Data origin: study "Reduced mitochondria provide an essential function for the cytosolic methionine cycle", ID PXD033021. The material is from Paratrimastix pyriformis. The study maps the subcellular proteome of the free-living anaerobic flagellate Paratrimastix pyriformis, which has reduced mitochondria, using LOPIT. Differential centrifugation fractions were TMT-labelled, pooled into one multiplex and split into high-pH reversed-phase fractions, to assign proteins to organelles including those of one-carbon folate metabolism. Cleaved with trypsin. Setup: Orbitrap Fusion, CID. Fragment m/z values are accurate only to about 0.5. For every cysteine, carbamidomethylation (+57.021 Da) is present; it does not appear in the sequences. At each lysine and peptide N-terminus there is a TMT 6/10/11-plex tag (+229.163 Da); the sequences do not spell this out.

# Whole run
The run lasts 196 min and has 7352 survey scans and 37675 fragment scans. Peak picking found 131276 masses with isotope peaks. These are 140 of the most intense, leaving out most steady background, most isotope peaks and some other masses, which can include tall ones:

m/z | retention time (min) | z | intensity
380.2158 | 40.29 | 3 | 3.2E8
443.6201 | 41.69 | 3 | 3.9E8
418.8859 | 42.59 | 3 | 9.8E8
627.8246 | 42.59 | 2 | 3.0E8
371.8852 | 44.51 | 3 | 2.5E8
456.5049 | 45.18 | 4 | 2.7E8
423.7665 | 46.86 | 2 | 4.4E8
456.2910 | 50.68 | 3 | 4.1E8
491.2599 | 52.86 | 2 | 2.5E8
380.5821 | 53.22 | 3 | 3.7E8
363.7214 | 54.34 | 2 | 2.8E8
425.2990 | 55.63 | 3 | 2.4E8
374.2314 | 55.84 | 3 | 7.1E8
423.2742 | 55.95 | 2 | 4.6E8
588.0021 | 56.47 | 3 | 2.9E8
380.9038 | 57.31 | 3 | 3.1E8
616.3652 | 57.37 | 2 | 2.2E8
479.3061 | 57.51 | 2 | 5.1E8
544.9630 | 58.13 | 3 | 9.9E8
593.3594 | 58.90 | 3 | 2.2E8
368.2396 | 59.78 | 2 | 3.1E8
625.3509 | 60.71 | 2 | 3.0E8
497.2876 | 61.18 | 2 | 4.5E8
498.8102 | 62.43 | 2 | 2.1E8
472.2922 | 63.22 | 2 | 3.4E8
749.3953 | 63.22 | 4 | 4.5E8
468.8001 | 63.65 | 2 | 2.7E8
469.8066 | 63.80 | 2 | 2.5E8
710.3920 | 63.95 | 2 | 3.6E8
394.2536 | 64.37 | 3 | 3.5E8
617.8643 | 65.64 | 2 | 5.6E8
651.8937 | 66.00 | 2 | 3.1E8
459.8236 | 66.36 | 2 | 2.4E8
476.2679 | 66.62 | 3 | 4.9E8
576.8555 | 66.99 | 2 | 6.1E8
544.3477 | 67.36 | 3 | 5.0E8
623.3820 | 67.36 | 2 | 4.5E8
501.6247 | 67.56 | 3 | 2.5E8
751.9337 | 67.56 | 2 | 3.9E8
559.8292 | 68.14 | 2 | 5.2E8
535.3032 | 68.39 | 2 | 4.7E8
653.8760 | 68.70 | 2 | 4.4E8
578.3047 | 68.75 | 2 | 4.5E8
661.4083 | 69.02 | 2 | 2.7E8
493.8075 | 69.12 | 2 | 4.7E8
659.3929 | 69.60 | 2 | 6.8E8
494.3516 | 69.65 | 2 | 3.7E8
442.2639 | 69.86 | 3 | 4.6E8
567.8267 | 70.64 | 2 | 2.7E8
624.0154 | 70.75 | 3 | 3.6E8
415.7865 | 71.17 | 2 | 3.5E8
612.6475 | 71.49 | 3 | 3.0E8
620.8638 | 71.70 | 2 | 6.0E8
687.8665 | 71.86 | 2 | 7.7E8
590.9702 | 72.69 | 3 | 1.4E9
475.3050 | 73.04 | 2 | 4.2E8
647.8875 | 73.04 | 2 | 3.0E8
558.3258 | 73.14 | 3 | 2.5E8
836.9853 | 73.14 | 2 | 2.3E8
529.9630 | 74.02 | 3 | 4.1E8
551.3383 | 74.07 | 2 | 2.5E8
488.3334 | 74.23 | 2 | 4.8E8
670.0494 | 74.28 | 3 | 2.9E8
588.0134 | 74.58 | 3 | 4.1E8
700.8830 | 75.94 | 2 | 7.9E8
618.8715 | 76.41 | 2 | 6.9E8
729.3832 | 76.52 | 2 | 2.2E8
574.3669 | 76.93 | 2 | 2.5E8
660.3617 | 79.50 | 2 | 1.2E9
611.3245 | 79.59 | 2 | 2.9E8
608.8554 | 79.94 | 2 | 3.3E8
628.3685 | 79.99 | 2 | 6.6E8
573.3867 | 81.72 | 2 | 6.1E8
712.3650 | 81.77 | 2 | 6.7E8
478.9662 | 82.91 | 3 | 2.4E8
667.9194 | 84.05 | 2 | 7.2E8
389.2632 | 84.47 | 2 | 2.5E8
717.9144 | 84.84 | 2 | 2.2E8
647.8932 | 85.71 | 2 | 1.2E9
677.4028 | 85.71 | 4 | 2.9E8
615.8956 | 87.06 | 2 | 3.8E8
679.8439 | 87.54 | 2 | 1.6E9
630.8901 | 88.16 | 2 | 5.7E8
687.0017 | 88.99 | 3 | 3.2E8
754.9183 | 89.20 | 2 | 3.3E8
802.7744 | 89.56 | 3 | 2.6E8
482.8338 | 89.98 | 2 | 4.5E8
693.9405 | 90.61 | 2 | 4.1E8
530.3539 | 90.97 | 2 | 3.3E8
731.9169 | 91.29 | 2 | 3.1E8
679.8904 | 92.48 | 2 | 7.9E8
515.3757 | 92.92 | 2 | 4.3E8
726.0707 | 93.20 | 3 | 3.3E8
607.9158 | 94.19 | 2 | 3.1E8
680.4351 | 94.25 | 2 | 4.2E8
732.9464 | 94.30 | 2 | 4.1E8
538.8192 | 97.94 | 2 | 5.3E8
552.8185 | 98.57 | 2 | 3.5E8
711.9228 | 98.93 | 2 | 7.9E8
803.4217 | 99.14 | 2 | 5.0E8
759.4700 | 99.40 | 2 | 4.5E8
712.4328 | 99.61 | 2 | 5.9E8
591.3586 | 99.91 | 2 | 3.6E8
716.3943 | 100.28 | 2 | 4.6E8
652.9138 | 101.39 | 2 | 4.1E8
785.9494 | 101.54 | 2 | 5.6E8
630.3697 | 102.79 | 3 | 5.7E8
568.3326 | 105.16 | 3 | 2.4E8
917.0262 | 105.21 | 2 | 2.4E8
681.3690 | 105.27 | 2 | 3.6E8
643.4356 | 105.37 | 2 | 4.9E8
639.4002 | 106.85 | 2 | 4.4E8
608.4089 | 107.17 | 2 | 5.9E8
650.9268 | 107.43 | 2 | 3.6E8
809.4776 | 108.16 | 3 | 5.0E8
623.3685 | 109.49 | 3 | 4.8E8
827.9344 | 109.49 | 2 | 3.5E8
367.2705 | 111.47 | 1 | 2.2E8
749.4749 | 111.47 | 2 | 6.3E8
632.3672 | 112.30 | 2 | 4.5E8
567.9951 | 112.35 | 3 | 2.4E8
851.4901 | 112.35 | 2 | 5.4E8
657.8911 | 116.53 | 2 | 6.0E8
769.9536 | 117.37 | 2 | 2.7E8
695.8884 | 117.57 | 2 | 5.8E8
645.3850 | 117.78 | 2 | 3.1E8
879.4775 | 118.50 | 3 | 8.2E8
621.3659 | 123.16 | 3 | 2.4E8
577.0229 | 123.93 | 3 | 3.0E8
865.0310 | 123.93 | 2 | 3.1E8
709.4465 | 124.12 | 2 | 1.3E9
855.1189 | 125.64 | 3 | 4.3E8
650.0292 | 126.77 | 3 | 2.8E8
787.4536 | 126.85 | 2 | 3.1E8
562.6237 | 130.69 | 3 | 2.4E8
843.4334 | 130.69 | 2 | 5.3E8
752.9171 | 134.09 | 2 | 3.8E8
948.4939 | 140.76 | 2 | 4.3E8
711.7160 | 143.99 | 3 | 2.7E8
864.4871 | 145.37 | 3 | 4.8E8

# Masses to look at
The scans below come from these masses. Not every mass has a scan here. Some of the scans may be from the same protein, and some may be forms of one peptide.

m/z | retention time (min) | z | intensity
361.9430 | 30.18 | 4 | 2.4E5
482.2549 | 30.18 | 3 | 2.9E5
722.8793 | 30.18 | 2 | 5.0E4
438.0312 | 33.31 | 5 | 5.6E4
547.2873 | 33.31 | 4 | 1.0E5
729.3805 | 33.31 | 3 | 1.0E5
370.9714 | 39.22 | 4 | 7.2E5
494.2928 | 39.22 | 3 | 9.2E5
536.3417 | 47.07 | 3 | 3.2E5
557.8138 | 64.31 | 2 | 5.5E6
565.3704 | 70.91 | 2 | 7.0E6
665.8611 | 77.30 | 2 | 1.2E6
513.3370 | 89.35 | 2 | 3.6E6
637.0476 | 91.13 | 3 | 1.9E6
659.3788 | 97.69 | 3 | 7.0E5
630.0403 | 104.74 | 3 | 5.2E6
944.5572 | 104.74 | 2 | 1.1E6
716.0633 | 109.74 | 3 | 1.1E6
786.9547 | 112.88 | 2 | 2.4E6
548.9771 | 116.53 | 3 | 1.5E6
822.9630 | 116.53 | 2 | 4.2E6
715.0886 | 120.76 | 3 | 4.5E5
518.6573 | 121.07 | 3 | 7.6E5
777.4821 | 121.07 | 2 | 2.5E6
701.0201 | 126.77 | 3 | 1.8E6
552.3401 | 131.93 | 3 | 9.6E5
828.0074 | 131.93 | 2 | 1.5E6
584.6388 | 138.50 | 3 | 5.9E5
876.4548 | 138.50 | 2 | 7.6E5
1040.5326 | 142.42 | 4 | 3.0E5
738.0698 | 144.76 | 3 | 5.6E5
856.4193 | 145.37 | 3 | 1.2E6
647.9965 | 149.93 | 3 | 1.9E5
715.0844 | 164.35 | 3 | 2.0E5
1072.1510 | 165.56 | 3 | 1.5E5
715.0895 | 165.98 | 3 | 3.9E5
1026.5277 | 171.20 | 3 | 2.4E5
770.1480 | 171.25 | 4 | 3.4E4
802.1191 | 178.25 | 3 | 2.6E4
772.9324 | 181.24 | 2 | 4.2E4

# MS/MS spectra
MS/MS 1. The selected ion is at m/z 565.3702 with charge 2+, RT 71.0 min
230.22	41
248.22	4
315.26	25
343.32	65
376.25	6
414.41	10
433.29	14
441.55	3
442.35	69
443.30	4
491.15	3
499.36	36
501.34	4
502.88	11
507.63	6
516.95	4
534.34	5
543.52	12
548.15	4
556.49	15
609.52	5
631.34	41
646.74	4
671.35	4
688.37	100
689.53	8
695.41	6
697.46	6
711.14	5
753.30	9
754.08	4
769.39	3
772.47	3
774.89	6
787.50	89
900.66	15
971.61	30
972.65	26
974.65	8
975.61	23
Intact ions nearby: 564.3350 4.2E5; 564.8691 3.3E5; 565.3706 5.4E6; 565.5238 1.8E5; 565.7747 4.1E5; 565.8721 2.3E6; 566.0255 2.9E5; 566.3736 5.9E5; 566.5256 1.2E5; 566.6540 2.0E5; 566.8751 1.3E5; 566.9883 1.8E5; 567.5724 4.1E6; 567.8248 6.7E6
Peptide candidates:
1. LVGPTGK	almost certain
Source protein: Serine/threonine-protein kinase 4 (PAPYR_4409, A0ABQ8UKB5)
Ions assigned: {"688.37": "y5+", "787.50": "y6+", "442.35": "b2+", "343.32": "b1+", "631.34": "y4+", "499.36": "b3+", "315.26": "a1+", "556.49": "p-H2O++", "433.29": "y2+", "414.41": "a2+", "689.53": "y5+ 13C", "697.46": "b5+", "376.25": "y1+", "534.34": "y3+", "443.30": "b2+ 13C", "671.35": "y5-NH3+", "769.39": "y6-H2O+"}

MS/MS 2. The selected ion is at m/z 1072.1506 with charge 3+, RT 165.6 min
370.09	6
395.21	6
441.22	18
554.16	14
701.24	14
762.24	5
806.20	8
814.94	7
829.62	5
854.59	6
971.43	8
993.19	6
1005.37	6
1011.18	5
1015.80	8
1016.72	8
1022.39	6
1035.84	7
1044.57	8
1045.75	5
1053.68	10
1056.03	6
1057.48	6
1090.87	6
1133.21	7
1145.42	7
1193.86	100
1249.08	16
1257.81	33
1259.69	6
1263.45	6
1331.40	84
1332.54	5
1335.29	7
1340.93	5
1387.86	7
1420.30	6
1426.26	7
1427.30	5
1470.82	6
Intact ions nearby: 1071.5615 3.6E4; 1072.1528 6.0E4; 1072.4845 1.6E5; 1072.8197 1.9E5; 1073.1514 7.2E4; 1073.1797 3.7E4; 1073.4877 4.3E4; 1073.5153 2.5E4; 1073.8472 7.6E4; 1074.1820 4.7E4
Peptide candidates: no peptide assigned

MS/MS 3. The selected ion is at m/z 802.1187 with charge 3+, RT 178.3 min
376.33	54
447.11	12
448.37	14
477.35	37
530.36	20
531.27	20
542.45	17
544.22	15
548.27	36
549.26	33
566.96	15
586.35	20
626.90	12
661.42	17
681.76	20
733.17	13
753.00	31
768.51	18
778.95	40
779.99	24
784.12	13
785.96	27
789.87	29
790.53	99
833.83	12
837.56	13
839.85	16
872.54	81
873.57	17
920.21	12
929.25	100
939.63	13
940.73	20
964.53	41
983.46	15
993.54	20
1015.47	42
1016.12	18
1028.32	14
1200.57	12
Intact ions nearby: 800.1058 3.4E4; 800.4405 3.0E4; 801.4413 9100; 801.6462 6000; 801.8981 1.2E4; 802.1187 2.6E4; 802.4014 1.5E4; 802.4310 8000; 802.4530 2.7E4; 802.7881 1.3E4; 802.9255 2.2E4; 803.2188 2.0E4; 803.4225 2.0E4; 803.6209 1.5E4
Peptide candidates:
1. ENSPAIVFIDEIDAIATK	highly likely
Source protein: 26S proteasome regulatory subunit 6B (PAPYR_3139, A0ABQ8UPX1)
Ions assigned: {"929.25": "b15++", "872.54": "b14++", "376.33": "y1+", "1015.47": "b17++", "964.53": "b16++", "477.35": "y2+", "548.27": "y3+", "531.27": "y3-NH3+", "530.36": "y3-H2O+", "661.42": "y4+", "733.17": "y11++", "1200.57": "b9+", "920.21": "b15-H2O++"}

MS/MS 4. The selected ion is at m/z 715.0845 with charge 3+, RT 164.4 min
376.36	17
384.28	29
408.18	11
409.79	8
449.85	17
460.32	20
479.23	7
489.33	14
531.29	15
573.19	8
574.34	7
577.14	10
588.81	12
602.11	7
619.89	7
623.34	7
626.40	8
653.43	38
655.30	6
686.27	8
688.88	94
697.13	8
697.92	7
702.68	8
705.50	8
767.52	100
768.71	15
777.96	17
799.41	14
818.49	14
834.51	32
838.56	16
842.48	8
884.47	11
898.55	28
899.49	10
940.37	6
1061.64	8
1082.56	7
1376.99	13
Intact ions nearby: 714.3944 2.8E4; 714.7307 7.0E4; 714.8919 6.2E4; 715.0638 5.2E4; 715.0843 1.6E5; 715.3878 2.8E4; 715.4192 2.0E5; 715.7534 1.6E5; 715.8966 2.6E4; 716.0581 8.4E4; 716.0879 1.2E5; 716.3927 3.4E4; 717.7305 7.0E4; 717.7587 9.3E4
Peptide candidates:
1. LFPVIVYDEAPPILTAR	almost certain
Source protein: IPT/TIG domain-containing protein (PAPYR_12916, A0ABQ8U692)
Ions assigned: {"767.52": "y7+", "688.88": "b10++", "653.43": "b9++", "384.28": "y7++", "898.55": "b6+", "460.32": "y4+", "449.85": "b6++", "838.56": "y8+", "768.71": "y7+ 13C", "799.41": "b5+", "818.49": "y15-H2O++", "1376.99": "b10+", "588.81": "b8++", "899.49": "b6+ 13C", "842.48": "b13++", "686.27": "b4+", "1061.64": "b7+", "573.19": "y5+", "1082.56": "y10+", "623.34": "y11++"}

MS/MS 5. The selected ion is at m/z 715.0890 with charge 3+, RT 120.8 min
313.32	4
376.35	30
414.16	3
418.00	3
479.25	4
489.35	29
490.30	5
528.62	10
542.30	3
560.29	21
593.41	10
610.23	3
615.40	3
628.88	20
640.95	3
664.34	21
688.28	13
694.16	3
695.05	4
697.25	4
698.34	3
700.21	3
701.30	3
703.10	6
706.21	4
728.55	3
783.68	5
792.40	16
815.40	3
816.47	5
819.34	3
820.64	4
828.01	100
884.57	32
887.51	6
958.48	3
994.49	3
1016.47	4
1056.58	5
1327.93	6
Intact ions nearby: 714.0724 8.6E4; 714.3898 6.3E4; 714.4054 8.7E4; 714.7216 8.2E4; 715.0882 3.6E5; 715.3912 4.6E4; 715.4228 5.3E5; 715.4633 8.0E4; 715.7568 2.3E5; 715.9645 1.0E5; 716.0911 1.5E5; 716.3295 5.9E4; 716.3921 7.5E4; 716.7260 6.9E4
Peptide candidates:
1. SVAQTQLVEAAQQALK	almost certain
Source protein: CYRIA/CYRIB Rac1 binding domain-containing protein (PAPYR_10891, A0ABQ8UC67)
Ions assigned: {"828.01": "b14++", "884.57": "b15++", "376.35": "y1+", "489.35": "y2+", "664.34": "b11++", "560.29": "y3+", "628.88": "b10++", "792.40": "b13++", "688.28": "y4+", "528.62": "b8++", "593.41": "b9++", "887.51": "y6+", "490.30": "y2+ 13C", "1056.58": "b8+", "816.47": "y5+", "615.40": "b4+", "542.30": "y3-H2O+", "958.48": "y7+", "728.55": "b12++"}

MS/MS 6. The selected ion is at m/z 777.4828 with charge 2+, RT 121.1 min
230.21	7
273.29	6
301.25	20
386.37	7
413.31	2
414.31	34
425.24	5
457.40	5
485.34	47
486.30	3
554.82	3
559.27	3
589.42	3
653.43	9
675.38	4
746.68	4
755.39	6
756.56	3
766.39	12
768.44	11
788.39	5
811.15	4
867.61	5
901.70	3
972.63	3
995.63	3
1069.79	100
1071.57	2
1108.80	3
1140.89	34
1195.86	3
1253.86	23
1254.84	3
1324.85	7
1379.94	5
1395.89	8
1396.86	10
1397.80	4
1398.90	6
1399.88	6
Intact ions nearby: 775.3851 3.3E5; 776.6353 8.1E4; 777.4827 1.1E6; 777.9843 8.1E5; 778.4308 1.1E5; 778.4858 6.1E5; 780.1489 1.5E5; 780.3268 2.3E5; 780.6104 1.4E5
Peptide candidates:
1. ALAPALTQLSLAR	almost certain
Source protein: CYRIA/CYRIB Rac1 binding domain-containing protein (PAPYR_10891, A0ABQ8UC67)
Ions assigned: {"1069.79": "y10+", "485.34": "b3+", "414.31": "b2+", "1140.89": "y11+", "1253.86": "y12+", "301.25": "b1+", "766.39": "b6+", "768.44": "p-H2O++", "653.43": "b5+", "386.37": "a2+", "273.29": "a1+", "457.40": "a3+", "1379.94": "b12+", "867.61": "b7+", "788.39": "y7+", "1108.80": "b9+", "486.30": "b3+ 13C", "901.70": "y8+", "1195.86": "b10+", "972.63": "y9+", "995.63": "b8+", "1254.84": "y12+ 13C", "559.27": "y5+"}

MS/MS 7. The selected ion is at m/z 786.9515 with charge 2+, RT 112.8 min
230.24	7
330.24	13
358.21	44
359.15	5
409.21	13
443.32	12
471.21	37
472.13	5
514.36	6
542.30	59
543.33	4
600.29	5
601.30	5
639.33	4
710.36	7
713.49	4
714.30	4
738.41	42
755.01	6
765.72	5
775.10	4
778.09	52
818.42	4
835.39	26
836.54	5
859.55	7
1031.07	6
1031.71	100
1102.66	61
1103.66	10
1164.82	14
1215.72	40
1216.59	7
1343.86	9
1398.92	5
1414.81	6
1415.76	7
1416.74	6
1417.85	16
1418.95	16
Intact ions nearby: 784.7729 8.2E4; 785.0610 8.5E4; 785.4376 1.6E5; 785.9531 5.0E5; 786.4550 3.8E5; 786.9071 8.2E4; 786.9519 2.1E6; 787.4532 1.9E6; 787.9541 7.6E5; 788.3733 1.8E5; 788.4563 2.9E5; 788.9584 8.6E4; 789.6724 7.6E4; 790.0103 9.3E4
Peptide candidates:
1. QIAPVPSLESFR	almost certain
Source protein: Pre-mRNA-splicing factor SPF27 (PAPYR_6316, A0ABQ8UFJ7)
Ions assigned: {"1031.71": "y9+", "1102.66": "y10+", "542.30": "b3+", "778.09": "p-H2O++", "358.21": "b1+", "738.41": "y6+ or b5+", "1215.72": "y11+", "471.21": "b2+", "835.39": "y7+", "1164.82": "b9+", "330.24": "a1+", "409.21": "y3+", "443.32": "a2+", "1103.66": "y10+ 13C", "710.36": "a5+", "1216.59": "y11+ 13C", "514.36": "a3+", "472.13": "b2+ 13C", "836.54": "y7+ 13C", "359.15": "b1+ 13C", "1398.92": "b11+", "543.33": "b3+ 13C", "639.33": "b4+"}

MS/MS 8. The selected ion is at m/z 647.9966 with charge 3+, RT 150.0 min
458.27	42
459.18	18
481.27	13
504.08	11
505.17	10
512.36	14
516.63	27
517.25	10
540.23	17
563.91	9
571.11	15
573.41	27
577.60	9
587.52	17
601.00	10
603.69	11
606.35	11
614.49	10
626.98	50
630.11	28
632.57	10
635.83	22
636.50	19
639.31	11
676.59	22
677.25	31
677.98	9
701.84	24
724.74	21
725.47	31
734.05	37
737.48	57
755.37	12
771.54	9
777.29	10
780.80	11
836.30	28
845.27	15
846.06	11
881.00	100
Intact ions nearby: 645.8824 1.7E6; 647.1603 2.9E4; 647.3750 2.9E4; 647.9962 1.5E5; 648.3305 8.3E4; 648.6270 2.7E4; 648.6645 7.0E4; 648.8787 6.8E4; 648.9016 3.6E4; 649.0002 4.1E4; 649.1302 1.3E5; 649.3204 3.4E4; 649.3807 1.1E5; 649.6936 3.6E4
Peptide candidates:
1. FQSNAIAALQEASEAY	about even
Source protein: a variant or close relative of Histone H3 (PAPYR_2629, A0ABQ8URU0), if the peptide is right
Ions assigned: {"881.00": "b15++", "737.48": "b12++", "573.41": "b9++", "701.84": "b11++", "540.23": "y5+", "777.29": "b5+"}

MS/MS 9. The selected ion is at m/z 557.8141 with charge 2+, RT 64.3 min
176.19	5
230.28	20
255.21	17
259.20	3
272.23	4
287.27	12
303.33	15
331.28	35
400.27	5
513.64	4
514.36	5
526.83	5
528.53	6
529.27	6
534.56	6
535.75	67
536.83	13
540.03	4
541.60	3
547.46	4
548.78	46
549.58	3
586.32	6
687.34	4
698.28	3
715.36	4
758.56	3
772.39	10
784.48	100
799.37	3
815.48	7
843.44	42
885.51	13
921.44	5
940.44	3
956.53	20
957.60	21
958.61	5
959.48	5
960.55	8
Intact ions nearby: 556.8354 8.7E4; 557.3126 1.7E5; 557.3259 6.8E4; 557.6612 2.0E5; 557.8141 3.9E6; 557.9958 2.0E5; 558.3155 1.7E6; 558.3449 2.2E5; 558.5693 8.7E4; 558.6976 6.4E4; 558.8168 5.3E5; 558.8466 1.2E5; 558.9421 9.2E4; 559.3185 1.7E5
Peptide candidates:
1. TPTWGAPR	almost certain
Source protein: Nuclear pore complex protein Nup53 (PAPYR_3966, A0ABQ8UN55)
Ions assigned: {"784.48": "y7+", "548.78": "p-H2O++", "843.44": "b6+", "331.28": "b1+", "255.21": "y2-NH3+", "303.33": "a1+", "772.39": "b5+", "815.48": "a6+", "529.27": "b3+", "586.32": "y5+", "715.36": "b4+", "272.23": "y2+", "687.34": "y6+", "940.44": "b7+"}

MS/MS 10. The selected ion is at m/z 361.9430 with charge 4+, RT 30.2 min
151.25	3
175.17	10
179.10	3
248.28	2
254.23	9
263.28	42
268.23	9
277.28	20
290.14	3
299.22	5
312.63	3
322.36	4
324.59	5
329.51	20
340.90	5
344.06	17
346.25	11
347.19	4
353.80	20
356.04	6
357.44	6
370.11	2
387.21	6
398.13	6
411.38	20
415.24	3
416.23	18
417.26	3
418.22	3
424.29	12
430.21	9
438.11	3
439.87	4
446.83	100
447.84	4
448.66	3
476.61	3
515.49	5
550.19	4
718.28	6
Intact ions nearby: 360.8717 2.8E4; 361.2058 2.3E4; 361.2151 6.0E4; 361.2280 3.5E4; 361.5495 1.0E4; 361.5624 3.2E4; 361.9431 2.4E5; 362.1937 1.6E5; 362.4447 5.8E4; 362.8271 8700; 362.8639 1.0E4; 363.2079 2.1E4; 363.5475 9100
Peptide candidates:
1. VSHADRYPDR	almost certain
Source protein: Translation elongation factor 1-alpha (PAPYR_2091, A0ABQ8UT54)
Ions assigned: {"446.83": "y7++", "277.28": "b3++", "353.80": "y5++ or b7+++", "411.38": "y6++", "329.51": "b1+", "416.23": "b2+", "344.06": "y8+++", "424.29": "b9+++", "175.17": "y1+", "387.21": "y3+", "515.49": "y8++", "417.26": "b2+ 13C", "290.14": "y2+"}

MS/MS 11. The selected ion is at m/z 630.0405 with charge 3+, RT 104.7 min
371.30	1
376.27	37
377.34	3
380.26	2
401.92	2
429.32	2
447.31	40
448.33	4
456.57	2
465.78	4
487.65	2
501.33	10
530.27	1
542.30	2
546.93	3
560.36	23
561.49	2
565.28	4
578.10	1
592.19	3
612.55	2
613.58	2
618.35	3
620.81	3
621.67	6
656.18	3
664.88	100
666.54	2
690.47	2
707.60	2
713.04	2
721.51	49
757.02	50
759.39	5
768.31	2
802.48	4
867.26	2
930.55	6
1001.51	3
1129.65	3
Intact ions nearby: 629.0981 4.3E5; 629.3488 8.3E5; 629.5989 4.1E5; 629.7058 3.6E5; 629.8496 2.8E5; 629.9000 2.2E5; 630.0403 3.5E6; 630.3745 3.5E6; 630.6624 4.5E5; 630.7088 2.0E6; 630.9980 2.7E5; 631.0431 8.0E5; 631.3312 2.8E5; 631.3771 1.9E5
Peptide candidates:
1. FQSPLQAQQALAK	almost certain
Source protein: Nuclear pore complex protein Nup53 (PAPYR_3966, A0ABQ8UN55)
Ions assigned: {"664.88": "b10++", "721.51": "b11++", "447.31": "y2+", "376.27": "y1+", "560.36": "y3+", "501.33": "b7++", "930.55": "b6+", "759.39": "y5+", "465.78": "b6++", "448.33": "y2+ 13C", "565.28": "b8++", "802.48": "b5+", "1001.51": "b7+", "1129.65": "b8+", "429.32": "y2-H2O+", "542.30": "y3-H2O+", "561.49": "y3+ 13C"}

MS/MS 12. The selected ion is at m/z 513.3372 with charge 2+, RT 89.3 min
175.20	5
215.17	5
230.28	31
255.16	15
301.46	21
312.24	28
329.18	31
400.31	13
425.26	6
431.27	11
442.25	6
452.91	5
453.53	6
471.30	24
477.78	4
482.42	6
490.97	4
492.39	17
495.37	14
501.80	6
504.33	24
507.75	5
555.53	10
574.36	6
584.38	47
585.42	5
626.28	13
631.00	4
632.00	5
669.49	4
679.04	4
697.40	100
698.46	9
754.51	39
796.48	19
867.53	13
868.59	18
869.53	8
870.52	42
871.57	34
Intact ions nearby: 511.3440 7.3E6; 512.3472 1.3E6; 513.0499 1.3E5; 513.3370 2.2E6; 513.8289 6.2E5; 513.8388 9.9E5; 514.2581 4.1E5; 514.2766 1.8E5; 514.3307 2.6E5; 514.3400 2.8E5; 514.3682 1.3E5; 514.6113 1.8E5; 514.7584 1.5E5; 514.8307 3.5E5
Peptide candidates:
1. VLLQAPR	more likely than not
Source protein: Sfi1 spindle body domain-containing protein (PAPYR_9950, A0ABQ8U735), if the peptide is right
Ions assigned: {"697.40": "y6+", "584.38": "y5+", "754.51": "b5+", "329.18": "b1+", "504.33": "p-H2O++", "471.30": "y4+", "255.16": "y2-NH3+", "555.53": "b3+", "698.46": "y6+ 13C", "442.25": "b2+", "175.20": "y1+", "585.42": "y5+ 13C"}

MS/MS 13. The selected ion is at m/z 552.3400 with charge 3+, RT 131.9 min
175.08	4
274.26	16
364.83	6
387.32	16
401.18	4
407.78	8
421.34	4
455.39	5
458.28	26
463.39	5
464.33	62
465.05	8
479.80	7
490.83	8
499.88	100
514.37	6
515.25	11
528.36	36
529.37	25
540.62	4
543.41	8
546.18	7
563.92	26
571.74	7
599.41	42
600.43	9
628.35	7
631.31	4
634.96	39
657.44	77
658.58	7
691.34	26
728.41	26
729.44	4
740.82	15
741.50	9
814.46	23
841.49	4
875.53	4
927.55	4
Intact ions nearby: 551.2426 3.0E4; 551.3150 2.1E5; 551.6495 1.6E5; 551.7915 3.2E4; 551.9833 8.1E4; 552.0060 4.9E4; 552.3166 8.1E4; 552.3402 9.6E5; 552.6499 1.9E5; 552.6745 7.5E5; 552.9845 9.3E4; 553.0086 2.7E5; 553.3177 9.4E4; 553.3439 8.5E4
Peptide candidates:
1. LLTEQLAGAAALVR	almost certain
Source protein: CYRIA/CYRIB Rac1 binding domain-containing protein (PAPYR_10891, A0ABQ8UC67)
Ions assigned: {"499.88": "b7++", "657.44": "y7+", "464.33": "b6++", "599.41": "b10++", "634.96": "b11++", "528.36": "b8++", "458.28": "y4+", "691.34": "b12++", "563.92": "b9++", "728.41": "y8+", "814.46": "b5+", "274.26": "y2+", "387.32": "y3+", "740.82": "b13++", "490.83": "b7-H2O++", "658.58": "y7+ 13C", "364.83": "y8++", "421.34": "y9++", "841.49": "y9+", "729.44": "y8+ 13C", "927.55": "b6+", "175.08": "y1+"}

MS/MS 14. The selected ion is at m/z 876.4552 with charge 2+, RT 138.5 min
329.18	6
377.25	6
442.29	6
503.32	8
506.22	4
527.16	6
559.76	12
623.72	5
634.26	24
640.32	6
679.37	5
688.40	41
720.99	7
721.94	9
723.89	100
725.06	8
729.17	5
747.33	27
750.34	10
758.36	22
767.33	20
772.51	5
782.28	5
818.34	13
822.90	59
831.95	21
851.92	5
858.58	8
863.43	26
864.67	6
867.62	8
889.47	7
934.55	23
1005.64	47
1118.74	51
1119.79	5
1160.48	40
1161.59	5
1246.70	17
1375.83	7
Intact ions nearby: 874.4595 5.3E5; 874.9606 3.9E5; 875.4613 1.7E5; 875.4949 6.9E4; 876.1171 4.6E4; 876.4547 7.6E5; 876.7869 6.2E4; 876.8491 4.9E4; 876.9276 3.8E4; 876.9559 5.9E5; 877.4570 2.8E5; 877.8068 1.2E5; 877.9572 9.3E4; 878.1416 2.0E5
Peptide candidates:
1. FQSSAIAALQEASEA	almost certain
Source protein: Histone H3 (PAPYR_2629, A0ABQ8URU0)
Ions assigned: {"1118.74": "b9+", "1005.64": "b8+", "1160.48": "y12+", "747.33": "y7+", "863.43": "b6+", "634.26": "y6+", "934.55": "b7+", "1246.70": "b10+", "818.34": "y8+", "750.34": "b5+", "867.62": "p-H2O++", "1375.83": "b11+", "889.47": "y9+", "1161.59": "y12+ 13C", "679.37": "b4+", "1119.79": "b9+ 13C", "506.22": "y5+"}

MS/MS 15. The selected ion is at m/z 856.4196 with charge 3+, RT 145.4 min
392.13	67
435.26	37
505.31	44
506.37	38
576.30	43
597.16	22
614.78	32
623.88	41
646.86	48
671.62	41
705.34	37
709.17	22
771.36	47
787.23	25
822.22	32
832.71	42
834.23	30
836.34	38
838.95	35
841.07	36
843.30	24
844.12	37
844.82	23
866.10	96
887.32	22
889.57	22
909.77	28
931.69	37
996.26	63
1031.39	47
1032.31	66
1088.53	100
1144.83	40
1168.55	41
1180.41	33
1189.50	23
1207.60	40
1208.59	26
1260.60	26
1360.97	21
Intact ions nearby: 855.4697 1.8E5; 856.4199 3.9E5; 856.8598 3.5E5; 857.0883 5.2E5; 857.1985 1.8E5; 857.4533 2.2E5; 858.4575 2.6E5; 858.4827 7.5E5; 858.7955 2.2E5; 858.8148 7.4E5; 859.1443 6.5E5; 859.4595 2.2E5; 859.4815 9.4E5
Peptide candidates:
1. ELSLVDGSDTLGDQAMEALCGR selected as M+1	highly likely
Source protein: Uncharacterized protein (PAPYR_8162, A0ABQ8UBC9)
Ions assigned: {"1088.53": "b19++", "866.10": "b15++", "392.13": "y3+", "996.26": "b17++", "1031.39": "b18++", "771.36": "b5+", "505.31": "y4+", "576.30": "y5+", "1168.55": "b20++", "1207.60": "y11+", "836.34": "y7+", "931.69": "b16++", "705.34": "y6+", "841.07": "y16++", "1208.59": "y11+ 13C", "1189.50": "y11-H2O+", "709.17": "b12++", "889.57": "y17-H2O++"}

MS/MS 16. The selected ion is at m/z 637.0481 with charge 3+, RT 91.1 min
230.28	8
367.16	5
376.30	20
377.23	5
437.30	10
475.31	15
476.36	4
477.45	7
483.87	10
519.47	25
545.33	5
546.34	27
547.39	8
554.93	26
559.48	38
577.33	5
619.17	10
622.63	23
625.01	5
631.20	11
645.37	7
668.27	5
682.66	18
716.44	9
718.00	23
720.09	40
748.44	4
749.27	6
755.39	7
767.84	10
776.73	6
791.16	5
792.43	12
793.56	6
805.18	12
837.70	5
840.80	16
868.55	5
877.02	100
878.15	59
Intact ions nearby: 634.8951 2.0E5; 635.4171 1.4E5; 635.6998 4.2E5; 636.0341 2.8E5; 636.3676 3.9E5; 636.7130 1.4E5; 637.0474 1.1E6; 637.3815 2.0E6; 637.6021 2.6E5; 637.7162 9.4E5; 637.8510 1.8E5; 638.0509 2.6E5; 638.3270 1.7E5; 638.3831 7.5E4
Peptide candidates:
1. ALYRPTGEFVAVK	almost certain
Source protein: Serine/threonine-protein kinase 4 (PAPYR_4409, A0ABQ8UKB5)
Ions assigned: {"559.48": "b8++", "546.34": "y3+", "718.00": "b11++", "376.30": "y1+", "682.66": "b10++", "475.31": "y2+", "805.18": "y12++", "792.43": "y5+", "631.20": "p-H2O+++", "767.84": "b12++", "716.44": "b4-NH3+", "547.39": "y3+ 13C", "645.37": "y4+", "793.56": "y5+ 13C", "377.23": "y1+ 13C", "367.16": "b4++", "577.33": "b3+", "748.44": "y11++", "476.36": "y2+ 13C"}

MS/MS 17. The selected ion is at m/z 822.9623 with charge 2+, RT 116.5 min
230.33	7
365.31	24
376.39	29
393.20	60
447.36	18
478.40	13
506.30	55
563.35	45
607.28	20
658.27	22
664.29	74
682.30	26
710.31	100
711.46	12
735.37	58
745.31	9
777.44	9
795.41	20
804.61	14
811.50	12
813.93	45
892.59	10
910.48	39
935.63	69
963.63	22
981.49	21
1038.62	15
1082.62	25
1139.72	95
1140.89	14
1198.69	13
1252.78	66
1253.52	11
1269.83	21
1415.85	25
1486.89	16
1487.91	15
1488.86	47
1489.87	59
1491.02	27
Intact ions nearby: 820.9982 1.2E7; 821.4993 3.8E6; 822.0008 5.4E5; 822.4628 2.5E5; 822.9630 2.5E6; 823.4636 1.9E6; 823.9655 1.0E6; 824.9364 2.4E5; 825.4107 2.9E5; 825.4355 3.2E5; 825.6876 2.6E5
Peptide candidates:
1. YLGFLSAGCAK	almost certain
Source protein: Oligoendopeptidase F (PAPYR_8097, A0ABQ8UG04)
Ions assigned: {"710.31": "b4+", "1139.72": "y9+", "664.29": "y4+", "935.63": "y7+", "1252.78": "y10+", "393.20": "b1+", "735.37": "y5+", "506.30": "b2+", "563.35": "b3+", "813.93": "p-H2O++", "910.48": "b6+", "376.39": "y1+", "682.30": "a4+", "1082.62": "y8+", "365.31": "a1+", "963.63": "b7-H2O+", "981.49": "b7+", "1269.83": "b10+", "607.28": "y3+", "795.41": "a5+", "447.36": "y2+", "1038.62": "b8+", "1140.89": "y9+ 13C", "478.40": "a2+", "1198.69": "b9+", "711.46": "b4+ 13C", "892.59": "b6-H2O+"}

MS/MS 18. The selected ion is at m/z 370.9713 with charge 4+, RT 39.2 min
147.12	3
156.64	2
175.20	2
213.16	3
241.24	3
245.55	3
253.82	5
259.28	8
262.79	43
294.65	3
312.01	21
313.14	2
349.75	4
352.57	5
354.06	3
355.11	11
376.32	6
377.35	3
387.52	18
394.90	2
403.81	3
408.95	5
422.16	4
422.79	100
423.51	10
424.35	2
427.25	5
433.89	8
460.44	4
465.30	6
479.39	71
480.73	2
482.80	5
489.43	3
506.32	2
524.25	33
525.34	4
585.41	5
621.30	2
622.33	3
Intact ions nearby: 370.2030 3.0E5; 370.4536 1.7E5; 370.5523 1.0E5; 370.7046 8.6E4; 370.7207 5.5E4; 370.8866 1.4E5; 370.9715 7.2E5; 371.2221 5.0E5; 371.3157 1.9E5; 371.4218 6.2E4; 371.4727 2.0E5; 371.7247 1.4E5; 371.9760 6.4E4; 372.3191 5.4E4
Peptide candidates:
1. KGEALPDHR	almost certain
Source protein: B30.2/SPRY domain-containing protein (PAPYR_9526, A0ABQ8U853)
Ions assigned: {"422.79": "b4++", "479.39": "b5++", "262.79": "y4++", "524.25": "y4+", "312.01": "y2+", "387.52": "b3++", "355.11": "y6++", "427.25": "y3+", "585.41": "b7++", "525.34": "y4+ 13C", "175.20": "y1+"}

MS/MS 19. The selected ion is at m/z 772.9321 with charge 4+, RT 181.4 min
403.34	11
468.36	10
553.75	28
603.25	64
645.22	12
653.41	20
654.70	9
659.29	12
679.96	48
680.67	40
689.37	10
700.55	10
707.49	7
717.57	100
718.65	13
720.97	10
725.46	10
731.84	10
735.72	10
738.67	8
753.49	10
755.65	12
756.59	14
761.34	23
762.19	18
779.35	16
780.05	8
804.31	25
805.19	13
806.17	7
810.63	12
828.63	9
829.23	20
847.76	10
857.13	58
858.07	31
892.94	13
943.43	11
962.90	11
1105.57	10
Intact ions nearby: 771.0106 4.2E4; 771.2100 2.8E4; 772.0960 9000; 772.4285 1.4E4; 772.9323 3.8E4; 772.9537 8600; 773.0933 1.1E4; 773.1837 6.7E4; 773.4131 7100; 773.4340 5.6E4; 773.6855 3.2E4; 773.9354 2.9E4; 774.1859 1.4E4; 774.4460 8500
Peptide candidates:
1. FLGQFLLGVTAGVPPGLSLSTPSGPYQR	highly likely
Source protein: Nuclear pore complex protein Nup53 (PAPYR_3966, A0ABQ8UN55)
Ions assigned: {"717.57": "b12++", "603.25": "y5-NH3+ or b9++", "857.13": "y17++", "804.31": "y7+", "653.41": "y12++ or b10++", "779.35": "y15++", "892.94": "y18++ or b16++", "805.19": "y7+ 13C", "943.43": "y19++", "1105.57": "y10+ or b8+", "828.63": "y16++", "707.49": "y6+"}

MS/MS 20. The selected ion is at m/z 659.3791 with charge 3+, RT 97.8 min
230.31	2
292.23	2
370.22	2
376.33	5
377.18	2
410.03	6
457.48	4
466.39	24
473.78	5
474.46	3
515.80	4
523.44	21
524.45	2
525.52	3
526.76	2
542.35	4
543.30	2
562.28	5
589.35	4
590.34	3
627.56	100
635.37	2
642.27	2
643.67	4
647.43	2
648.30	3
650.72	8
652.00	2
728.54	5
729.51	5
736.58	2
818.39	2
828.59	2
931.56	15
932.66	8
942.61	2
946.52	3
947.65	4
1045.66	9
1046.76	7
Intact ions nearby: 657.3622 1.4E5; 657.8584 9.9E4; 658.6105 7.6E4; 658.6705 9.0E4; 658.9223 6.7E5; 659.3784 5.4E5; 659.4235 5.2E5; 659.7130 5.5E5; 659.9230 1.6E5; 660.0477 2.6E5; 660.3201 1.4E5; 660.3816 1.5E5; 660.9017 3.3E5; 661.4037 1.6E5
Peptide candidates:
1. QLALYQVPSGQGEK	highly likely
Source protein: BTB domain-containing protein (PAPYR_4962, A0ABQ8UIV8)
Ions assigned: {"627.56": "a4+", "466.39": "y7++", "523.44": "b7++", "931.56": "y7+", "1045.66": "b7+", "932.66": "y7+ 13C", "1046.76": "b7+ 13C", "729.51": "y5-H2O+", "376.33": "y1+", "562.28": "y3+", "515.80": "y8++", "542.35": "b3+", "946.52": "b6+", "736.58": "b12++", "818.39": "b5+"}

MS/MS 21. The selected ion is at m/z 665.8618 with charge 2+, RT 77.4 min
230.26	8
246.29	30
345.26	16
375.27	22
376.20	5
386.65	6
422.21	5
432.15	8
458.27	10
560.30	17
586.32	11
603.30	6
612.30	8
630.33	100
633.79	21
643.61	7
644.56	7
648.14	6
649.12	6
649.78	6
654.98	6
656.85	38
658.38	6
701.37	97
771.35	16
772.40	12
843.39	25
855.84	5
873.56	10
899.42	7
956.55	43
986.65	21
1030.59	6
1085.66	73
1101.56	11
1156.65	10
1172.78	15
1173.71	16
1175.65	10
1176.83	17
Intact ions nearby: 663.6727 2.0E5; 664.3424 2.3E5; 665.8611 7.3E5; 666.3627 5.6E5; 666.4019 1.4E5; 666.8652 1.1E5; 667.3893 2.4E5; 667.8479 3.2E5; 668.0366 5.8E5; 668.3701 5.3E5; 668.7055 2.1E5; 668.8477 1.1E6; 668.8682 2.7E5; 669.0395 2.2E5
Peptide candidates:
1. DLQDAALEAR	almost certain
Source protein: LMBR1-like membrane protein (PAPYR_1670, A0ABQ8US63)
Ions assigned: {"630.33": "y6+", "701.37": "b4+", "1085.66": "b8+", "956.55": "b7+", "656.85": "p-H2O++", "246.29": "y2+", "843.39": "b6+", "375.27": "y3+", "986.65": "y9+", "345.26": "b1+", "586.32": "b3+", "1156.65": "b9+", "458.27": "b2+", "873.56": "y8+", "612.30": "y6-H2O+", "376.20": "y3+ 13C"}

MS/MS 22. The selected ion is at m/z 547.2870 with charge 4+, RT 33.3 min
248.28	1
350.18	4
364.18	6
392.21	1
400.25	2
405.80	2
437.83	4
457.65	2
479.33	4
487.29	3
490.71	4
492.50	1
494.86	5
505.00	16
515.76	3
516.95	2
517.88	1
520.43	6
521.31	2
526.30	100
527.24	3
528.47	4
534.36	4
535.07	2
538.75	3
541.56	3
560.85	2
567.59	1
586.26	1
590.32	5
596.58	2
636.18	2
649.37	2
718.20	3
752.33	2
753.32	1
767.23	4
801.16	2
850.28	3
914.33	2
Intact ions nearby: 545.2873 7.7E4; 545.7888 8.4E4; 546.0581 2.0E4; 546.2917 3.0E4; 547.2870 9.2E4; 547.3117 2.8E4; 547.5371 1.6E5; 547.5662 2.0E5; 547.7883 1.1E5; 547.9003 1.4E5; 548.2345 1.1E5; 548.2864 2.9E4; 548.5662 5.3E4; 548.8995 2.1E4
Peptide candidates:
1. HGAAADHERPVTEVSPQR	almost certain
Source protein: B30.2/SPRY domain-containing protein (PAPYR_9526, A0ABQ8U853)
Ions assigned: {"487.29": "y4+", "400.25": "y3+", "801.16": "b13++", "649.37": "y11++"}

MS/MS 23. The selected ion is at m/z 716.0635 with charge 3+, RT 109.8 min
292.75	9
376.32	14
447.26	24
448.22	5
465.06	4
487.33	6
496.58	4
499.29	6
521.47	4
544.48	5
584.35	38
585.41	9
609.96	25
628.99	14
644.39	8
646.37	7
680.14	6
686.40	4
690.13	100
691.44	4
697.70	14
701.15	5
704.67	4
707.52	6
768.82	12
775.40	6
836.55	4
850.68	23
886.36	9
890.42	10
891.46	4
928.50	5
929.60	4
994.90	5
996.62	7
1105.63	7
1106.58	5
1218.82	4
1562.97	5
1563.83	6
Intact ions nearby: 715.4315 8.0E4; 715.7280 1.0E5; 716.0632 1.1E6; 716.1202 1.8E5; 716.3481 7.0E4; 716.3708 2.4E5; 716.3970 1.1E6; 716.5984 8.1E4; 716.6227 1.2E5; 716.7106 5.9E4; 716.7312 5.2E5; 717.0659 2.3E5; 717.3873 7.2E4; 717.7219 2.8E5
Peptide candidates:
1. VGLFEDTNLCAIHAK	almost certain
Source protein: Histone H3 (PAPYR_2629, A0ABQ8URU0)
Ions assigned: {"690.13": "b10++", "584.35": "y3+", "609.96": "b9++", "447.26": "y2+", "850.68": "b13++", "376.32": "y1+", "628.99": "y9++", "890.42": "b6+", "585.41": "y3+ 13C", "292.75": "y3++", "886.36": "b14++", "1105.63": "b8+", "646.37": "b4+", "775.40": "b5+", "499.29": "b3+", "487.33": "b7-H2O++", "448.22": "y2+ 13C", "1106.58": "b8+ 13C", "928.50": "y6+", "1562.97": "b12+", "521.47": "y7++", "1218.82": "b9+", "891.46": "b6+ 13C", "686.40": "y10++"}

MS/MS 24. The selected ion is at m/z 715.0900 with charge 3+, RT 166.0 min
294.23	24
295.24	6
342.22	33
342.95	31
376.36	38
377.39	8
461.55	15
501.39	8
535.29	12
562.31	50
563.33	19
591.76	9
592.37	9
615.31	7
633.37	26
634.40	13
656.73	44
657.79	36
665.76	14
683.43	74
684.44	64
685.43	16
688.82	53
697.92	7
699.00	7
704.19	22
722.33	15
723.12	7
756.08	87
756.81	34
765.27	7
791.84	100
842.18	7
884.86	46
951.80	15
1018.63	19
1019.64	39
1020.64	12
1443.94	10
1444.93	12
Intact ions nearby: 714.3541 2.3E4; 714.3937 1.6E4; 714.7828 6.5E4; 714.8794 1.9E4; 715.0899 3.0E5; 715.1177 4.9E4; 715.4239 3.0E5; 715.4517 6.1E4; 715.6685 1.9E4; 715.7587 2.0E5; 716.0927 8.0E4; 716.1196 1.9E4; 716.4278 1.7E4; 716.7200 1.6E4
Peptide candidates:
1. LVGDLSAALLEQAAWK	highly likely
Source protein: CYRIA/CYRIB Rac1 binding domain-containing protein (PAPYR_10891, A0ABQ8UC67)
Ions assigned: {"791.84": "b14++", "756.08": "b13++", "562.31": "y2+", "884.86": "b15++", "656.73": "b11++", "376.36": "y1+", "633.37": "y3+", "704.19": "y4+", "563.33": "y2+ 13C", "665.76": "y10++", "634.40": "y3+ 13C", "535.29": "b9++", "591.76": "b10++", "377.39": "y1+ 13C", "765.27": "y12++", "615.31": "y3-H2O+"}

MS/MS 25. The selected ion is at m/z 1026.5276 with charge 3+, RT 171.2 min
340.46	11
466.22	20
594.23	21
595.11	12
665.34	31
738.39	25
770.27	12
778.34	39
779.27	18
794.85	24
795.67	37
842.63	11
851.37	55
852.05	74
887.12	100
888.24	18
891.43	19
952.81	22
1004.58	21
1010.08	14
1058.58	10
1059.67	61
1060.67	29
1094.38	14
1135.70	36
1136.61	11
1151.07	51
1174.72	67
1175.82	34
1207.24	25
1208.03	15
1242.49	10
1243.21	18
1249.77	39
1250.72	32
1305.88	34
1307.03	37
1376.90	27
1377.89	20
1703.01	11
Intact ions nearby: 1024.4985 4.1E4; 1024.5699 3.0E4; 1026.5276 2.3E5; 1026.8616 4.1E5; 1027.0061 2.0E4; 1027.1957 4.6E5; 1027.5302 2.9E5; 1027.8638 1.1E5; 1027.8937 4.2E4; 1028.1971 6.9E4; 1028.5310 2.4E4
Peptide candidates:
1. ISAETSWMNPELLAMDPAILAQYQR	almost certain
Source protein: Oligoendopeptidase F (PAPYR_8097, A0ABQ8UG04)
Ions assigned: {"887.12": "b14++", "1174.72": "y10+", "1059.67": "y9+", "851.37": "b13++", "1151.07": "b19++", "1249.77": "b9+", "778.34": "y6+", "1307.03": "b22++", "1135.70": "b8+", "1175.82": "y10+ 13C", "1305.88": "y11+", "1250.72": "b9+ 13C", "665.34": "y5+", "1060.67": "y9+ 13C", "1376.90": "y12+", "738.39": "b11++", "1207.24": "b20++", "794.85": "b12++", "952.81": "b15++", "594.23": "y4+", "1004.58": "b7+", "466.22": "y3+", "1377.89": "y12+ 13C", "891.43": "y7+", "779.27": "y6+ 13C", "1094.38": "b18++", "1010.08": "b16++", "842.63": "b13-H2O++", "1136.61": "b8+ 13C", "1058.58": "b17++", "1242.49": "b21++"}

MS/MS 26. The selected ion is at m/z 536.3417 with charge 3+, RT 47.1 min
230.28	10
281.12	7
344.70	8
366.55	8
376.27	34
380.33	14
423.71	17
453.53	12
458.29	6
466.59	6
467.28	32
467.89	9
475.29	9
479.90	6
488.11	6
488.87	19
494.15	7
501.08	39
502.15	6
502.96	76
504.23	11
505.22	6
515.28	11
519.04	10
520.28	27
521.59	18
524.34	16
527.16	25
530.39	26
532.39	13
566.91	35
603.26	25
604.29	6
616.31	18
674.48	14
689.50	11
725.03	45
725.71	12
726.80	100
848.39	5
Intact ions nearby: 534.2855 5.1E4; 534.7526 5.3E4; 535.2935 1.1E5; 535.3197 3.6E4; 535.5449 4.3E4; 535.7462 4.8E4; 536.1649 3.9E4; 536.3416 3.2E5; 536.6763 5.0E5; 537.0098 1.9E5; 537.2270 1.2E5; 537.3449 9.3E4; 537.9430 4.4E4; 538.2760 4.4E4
Peptide candidates:
1. KTASSAAGVK	almost certain
Source protein: a variant or close relative of Histone H3 (PAPYR_2629, A0ABQ8URU0)
Ions assigned: {"502.96": "b6++", "566.91": "b8++", "376.27": "y1+", "467.28": "b5++", "603.26": "y4+", "616.31": "b9++", "423.71": "b4++", "380.33": "b3++", "674.48": "y5+", "532.39": "y3+", "515.28": "y3-NH3+", "475.29": "y2+", "344.70": "b2++", "604.29": "y4+ 13C", "848.39": "y7+"}

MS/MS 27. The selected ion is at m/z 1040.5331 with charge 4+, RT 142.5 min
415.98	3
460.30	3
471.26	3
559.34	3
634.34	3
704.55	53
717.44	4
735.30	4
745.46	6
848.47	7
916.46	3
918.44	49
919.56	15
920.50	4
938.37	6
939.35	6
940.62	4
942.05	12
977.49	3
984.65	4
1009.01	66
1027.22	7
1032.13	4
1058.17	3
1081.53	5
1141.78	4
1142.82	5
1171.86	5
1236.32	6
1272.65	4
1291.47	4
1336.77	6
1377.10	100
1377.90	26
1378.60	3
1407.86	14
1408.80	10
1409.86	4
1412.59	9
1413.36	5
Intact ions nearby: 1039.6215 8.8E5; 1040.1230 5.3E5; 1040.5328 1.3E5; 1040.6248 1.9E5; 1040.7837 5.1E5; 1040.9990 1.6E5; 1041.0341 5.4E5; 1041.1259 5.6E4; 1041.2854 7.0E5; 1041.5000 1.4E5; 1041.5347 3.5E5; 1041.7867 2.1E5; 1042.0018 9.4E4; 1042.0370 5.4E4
Peptide candidates:
1. AAVYTLACEQAPGQQGGLFSDKDLVSDDAEIYLR	highly likely
Source protein: CYRIA/CYRIB Rac1 binding domain-containing protein (PAPYR_10891, A0ABQ8UC67)
Ions assigned: {"1377.10": "y23++", "704.55": "b11++", "918.44": "y23+++", "1407.86": "b11+", "942.05": "y24+++", "1412.59": "y24++", "848.47": "b6+", "1336.77": "b10+", "1171.86": "y19++", "1081.53": "y9+", "717.44": "b5-H2O+", "1058.17": "y16++", "471.26": "b3+", "634.34": "b4+", "977.49": "y8-NH3+"}

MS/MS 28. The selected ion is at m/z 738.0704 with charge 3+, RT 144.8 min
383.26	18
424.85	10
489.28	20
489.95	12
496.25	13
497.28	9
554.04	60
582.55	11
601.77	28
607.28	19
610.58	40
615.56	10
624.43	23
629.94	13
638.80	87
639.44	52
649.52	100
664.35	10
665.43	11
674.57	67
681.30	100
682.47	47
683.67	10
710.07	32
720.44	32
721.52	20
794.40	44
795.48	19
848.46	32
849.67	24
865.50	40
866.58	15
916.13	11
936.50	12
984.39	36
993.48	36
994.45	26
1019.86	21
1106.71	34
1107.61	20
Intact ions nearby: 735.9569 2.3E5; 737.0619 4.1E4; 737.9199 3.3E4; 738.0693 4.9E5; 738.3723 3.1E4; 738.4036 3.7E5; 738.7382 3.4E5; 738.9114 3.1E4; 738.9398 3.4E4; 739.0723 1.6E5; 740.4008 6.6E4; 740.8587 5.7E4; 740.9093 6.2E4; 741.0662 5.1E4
Peptide candidates:
1. FTEIQEELGAALGQLHAR	almost certain
Source protein: a variant or close relative of Translation elongation factor 1-alpha (PAPYR_2091, A0ABQ8UT54)
Ions assigned: {"681.30": "y6+", "638.80": "b9++", "674.57": "b10++", "554.04": "y11++", "682.47": "y6+ 13C", "794.40": "y7+", "865.50": "y8+", "993.48": "y10+", "984.39": "b16++", "1106.71": "y11+ or b7+", "720.44": "b4+", "848.46": "b5+", "710.07": "b11++", "994.45": "y10+ 13C", "624.43": "y5+", "1019.86": "b17++", "721.52": "b4+ 13C", "795.48": "y7+ 13C", "607.28": "b3+", "383.26": "y3+", "866.58": "y8+ 13C", "629.94": "b9-H2O++", "496.25": "y4+", "936.50": "y9+", "665.43": "b10-H2O++", "664.35": "y6-NH3+"}

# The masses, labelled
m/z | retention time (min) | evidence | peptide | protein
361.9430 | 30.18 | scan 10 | VSHADRYPDR | Translation elongation factor 1-alpha (A0ABQ8UT54)
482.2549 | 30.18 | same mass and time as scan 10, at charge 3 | VSHADRYPDR | Translation elongation factor 1-alpha (A0ABQ8UT54)
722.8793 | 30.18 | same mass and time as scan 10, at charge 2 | VSHADRYPDR | Translation elongation factor 1-alpha (A0ABQ8UT54)
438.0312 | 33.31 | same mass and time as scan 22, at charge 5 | HGAAADHERPVTEVSPQR | B30.2/SPRY domain-containing protein (A0ABQ8U853)
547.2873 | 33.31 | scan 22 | HGAAADHERPVTEVSPQR | B30.2/SPRY domain-containing protein (A0ABQ8U853)
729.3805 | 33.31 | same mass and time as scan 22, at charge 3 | HGAAADHERPVTEVSPQR | B30.2/SPRY domain-containing protein (A0ABQ8U853)
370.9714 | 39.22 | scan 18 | KGEALPDHR | B30.2/SPRY domain-containing protein (A0ABQ8U853)
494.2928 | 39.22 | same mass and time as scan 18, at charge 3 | KGEALPDHR | B30.2/SPRY domain-containing protein (A0ABQ8U853)
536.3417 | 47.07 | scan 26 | KTASSAAGVK | a variant or close relative of Histone H3 (A0ABQ8URU0)
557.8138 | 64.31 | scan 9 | TPTWGAPR | Nuclear pore complex protein Nup53 (A0ABQ8UN55)
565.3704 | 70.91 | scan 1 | LVGPTGK | Serine/threonine-protein kinase 4 (A0ABQ8UKB5)
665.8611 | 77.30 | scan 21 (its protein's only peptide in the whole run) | DLQDAALEAR | LMBR1-like membrane protein (A0ABQ8US63) (rests on one peptide)
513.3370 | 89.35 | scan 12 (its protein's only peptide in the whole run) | VLLQAPR (uncertain) | Sfi1 spindle body domain-containing protein (A0ABQ8U735), if the peptide is right (rests on one peptide)
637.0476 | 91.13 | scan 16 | ALYRPTGEFVAVK | Serine/threonine-protein kinase 4 (A0ABQ8UKB5)
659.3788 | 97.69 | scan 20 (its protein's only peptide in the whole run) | QLALYQVPSGQGEK | BTB domain-containing protein (A0ABQ8UIV8) (rests on one peptide)
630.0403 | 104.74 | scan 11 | FQSPLQAQQALAK | Nuclear pore complex protein Nup53 (A0ABQ8UN55)
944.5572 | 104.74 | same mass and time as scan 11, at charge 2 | FQSPLQAQQALAK | Nuclear pore complex protein Nup53 (A0ABQ8UN55)
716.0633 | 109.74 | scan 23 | VGLFEDTNLCAIHAK | Histone H3 (A0ABQ8URU0)
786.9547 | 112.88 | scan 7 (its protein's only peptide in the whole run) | QIAPVPSLESFR | Pre-mRNA-splicing factor SPF27 (A0ABQ8UFJ7) (rests on one peptide)
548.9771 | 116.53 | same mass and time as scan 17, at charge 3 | YLGFLSAGCAK | Oligoendopeptidase F (A0ABQ8UG04)
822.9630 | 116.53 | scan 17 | YLGFLSAGCAK | Oligoendopeptidase F (A0ABQ8UG04)
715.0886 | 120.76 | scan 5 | SVAQTQLVEAAQQALK | CYRIA/CYRIB Rac1 binding domain-containing protein (A0ABQ8UC67)
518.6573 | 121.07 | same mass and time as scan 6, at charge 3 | ALAPALTQLSLAR | CYRIA/CYRIB Rac1 binding domain-containing protein (A0ABQ8UC67)
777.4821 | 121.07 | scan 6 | ALAPALTQLSLAR | CYRIA/CYRIB Rac1 binding domain-containing protein (A0ABQ8UC67)
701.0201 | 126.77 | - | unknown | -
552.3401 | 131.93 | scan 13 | LLTEQLAGAAALVR | CYRIA/CYRIB Rac1 binding domain-containing protein (A0ABQ8UC67)
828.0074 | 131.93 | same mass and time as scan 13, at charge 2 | LLTEQLAGAAALVR | CYRIA/CYRIB Rac1 binding domain-containing protein (A0ABQ8UC67)
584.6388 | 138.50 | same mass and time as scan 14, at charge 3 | FQSSAIAALQEASEA | Histone H3 (A0ABQ8URU0)
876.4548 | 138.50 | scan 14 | FQSSAIAALQEASEA | Histone H3 (A0ABQ8URU0)
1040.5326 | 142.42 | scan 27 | AAVYTLACEQAPGQQGGLFSDKDLVSDDAEIYLR | CYRIA/CYRIB Rac1 binding domain-containing protein (A0ABQ8UC67)
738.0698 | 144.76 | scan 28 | FTEIQEELGAALGQLHAR | a variant or close relative of Translation elongation factor 1-alpha (A0ABQ8UT54)
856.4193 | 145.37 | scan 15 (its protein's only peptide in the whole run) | ELSLVDGSDTLGDQAMEALCGR selected as M+1 | Uncharacterized protein (A0ABQ8UBC9) (rests on one peptide)
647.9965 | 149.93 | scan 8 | FQSNAIAALQEASEAY (uncertain) | a variant or close relative of Histone H3 (A0ABQ8URU0), if the peptide is right
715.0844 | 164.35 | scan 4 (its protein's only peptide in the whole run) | LFPVIVYDEAPPILTAR | IPT/TIG domain-containing protein (A0ABQ8U692) (rests on one peptide)
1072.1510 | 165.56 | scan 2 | unknown | -
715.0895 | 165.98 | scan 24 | LVGDLSAALLEQAAWK | CYRIA/CYRIB Rac1 binding domain-containing protein (A0ABQ8UC67)
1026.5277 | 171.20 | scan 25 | ISAETSWMNPELLAMDPAILAQYQR | Oligoendopeptidase F (A0ABQ8UG04)
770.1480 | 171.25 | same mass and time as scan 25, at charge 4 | ISAETSWMNPELLAMDPAILAQYQR | Oligoendopeptidase F (A0ABQ8UG04)
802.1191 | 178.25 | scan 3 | ENSPAIVFIDEIDAIATK | 26S proteasome regulatory subunit 6B (A0ABQ8UPX1)
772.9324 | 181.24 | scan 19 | FLGQFLLGVTAGVPPGLSLSTPSGPYQR | Nuclear pore complex protein Nup53 (A0ABQ8UN55)

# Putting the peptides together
- Scans 1 and 16: 2 peptides of Serine/threonine-protein kinase 4 (PAPYR_4409, A0ABQ8UKB5). These scans cover residues 34-46 and 2422-2428 of its 2547 residues.
- Scans 5, 6, 13, 24 and 27: 5 peptides of CYRIA/CYRIB Rac1 binding domain-containing protein (PAPYR_10891, A0ABQ8UC67). These scans cover residues 456-471, 530-543, 627-673 and 1287-1302 of its 1400 residues.
- Scans 9, 11 and 19: 3 peptides of Nuclear pore complex protein Nup53 (PAPYR_3966, A0ABQ8UN55). These scans cover residues 60-67, 192-204 and 208-235 of its 284 residues.
- Scans 10 and 28: 2 peptides of Translation elongation factor 1-alpha (PAPYR_2091, A0ABQ8UT54) or of its close relatives.
- Scans 14, 23 and 26: 3 peptides of Histone H3 (PAPYR_2629, A0ABQ8URU0) or of its close relatives. Scan 8 may belong here too.
- Scans 17 and 25: 2 peptides of Oligoendopeptidase F (PAPYR_8097, A0ABQ8UG04). These scans cover residues 103-127 and 579-589 of its 629 residues.
- Scans 18 and 22: 2 peptides of B30.2/SPRY domain-containing protein (PAPYR_9526, A0ABQ8U853). These scans cover residues 102-110 and 138-155 of its 270 residues.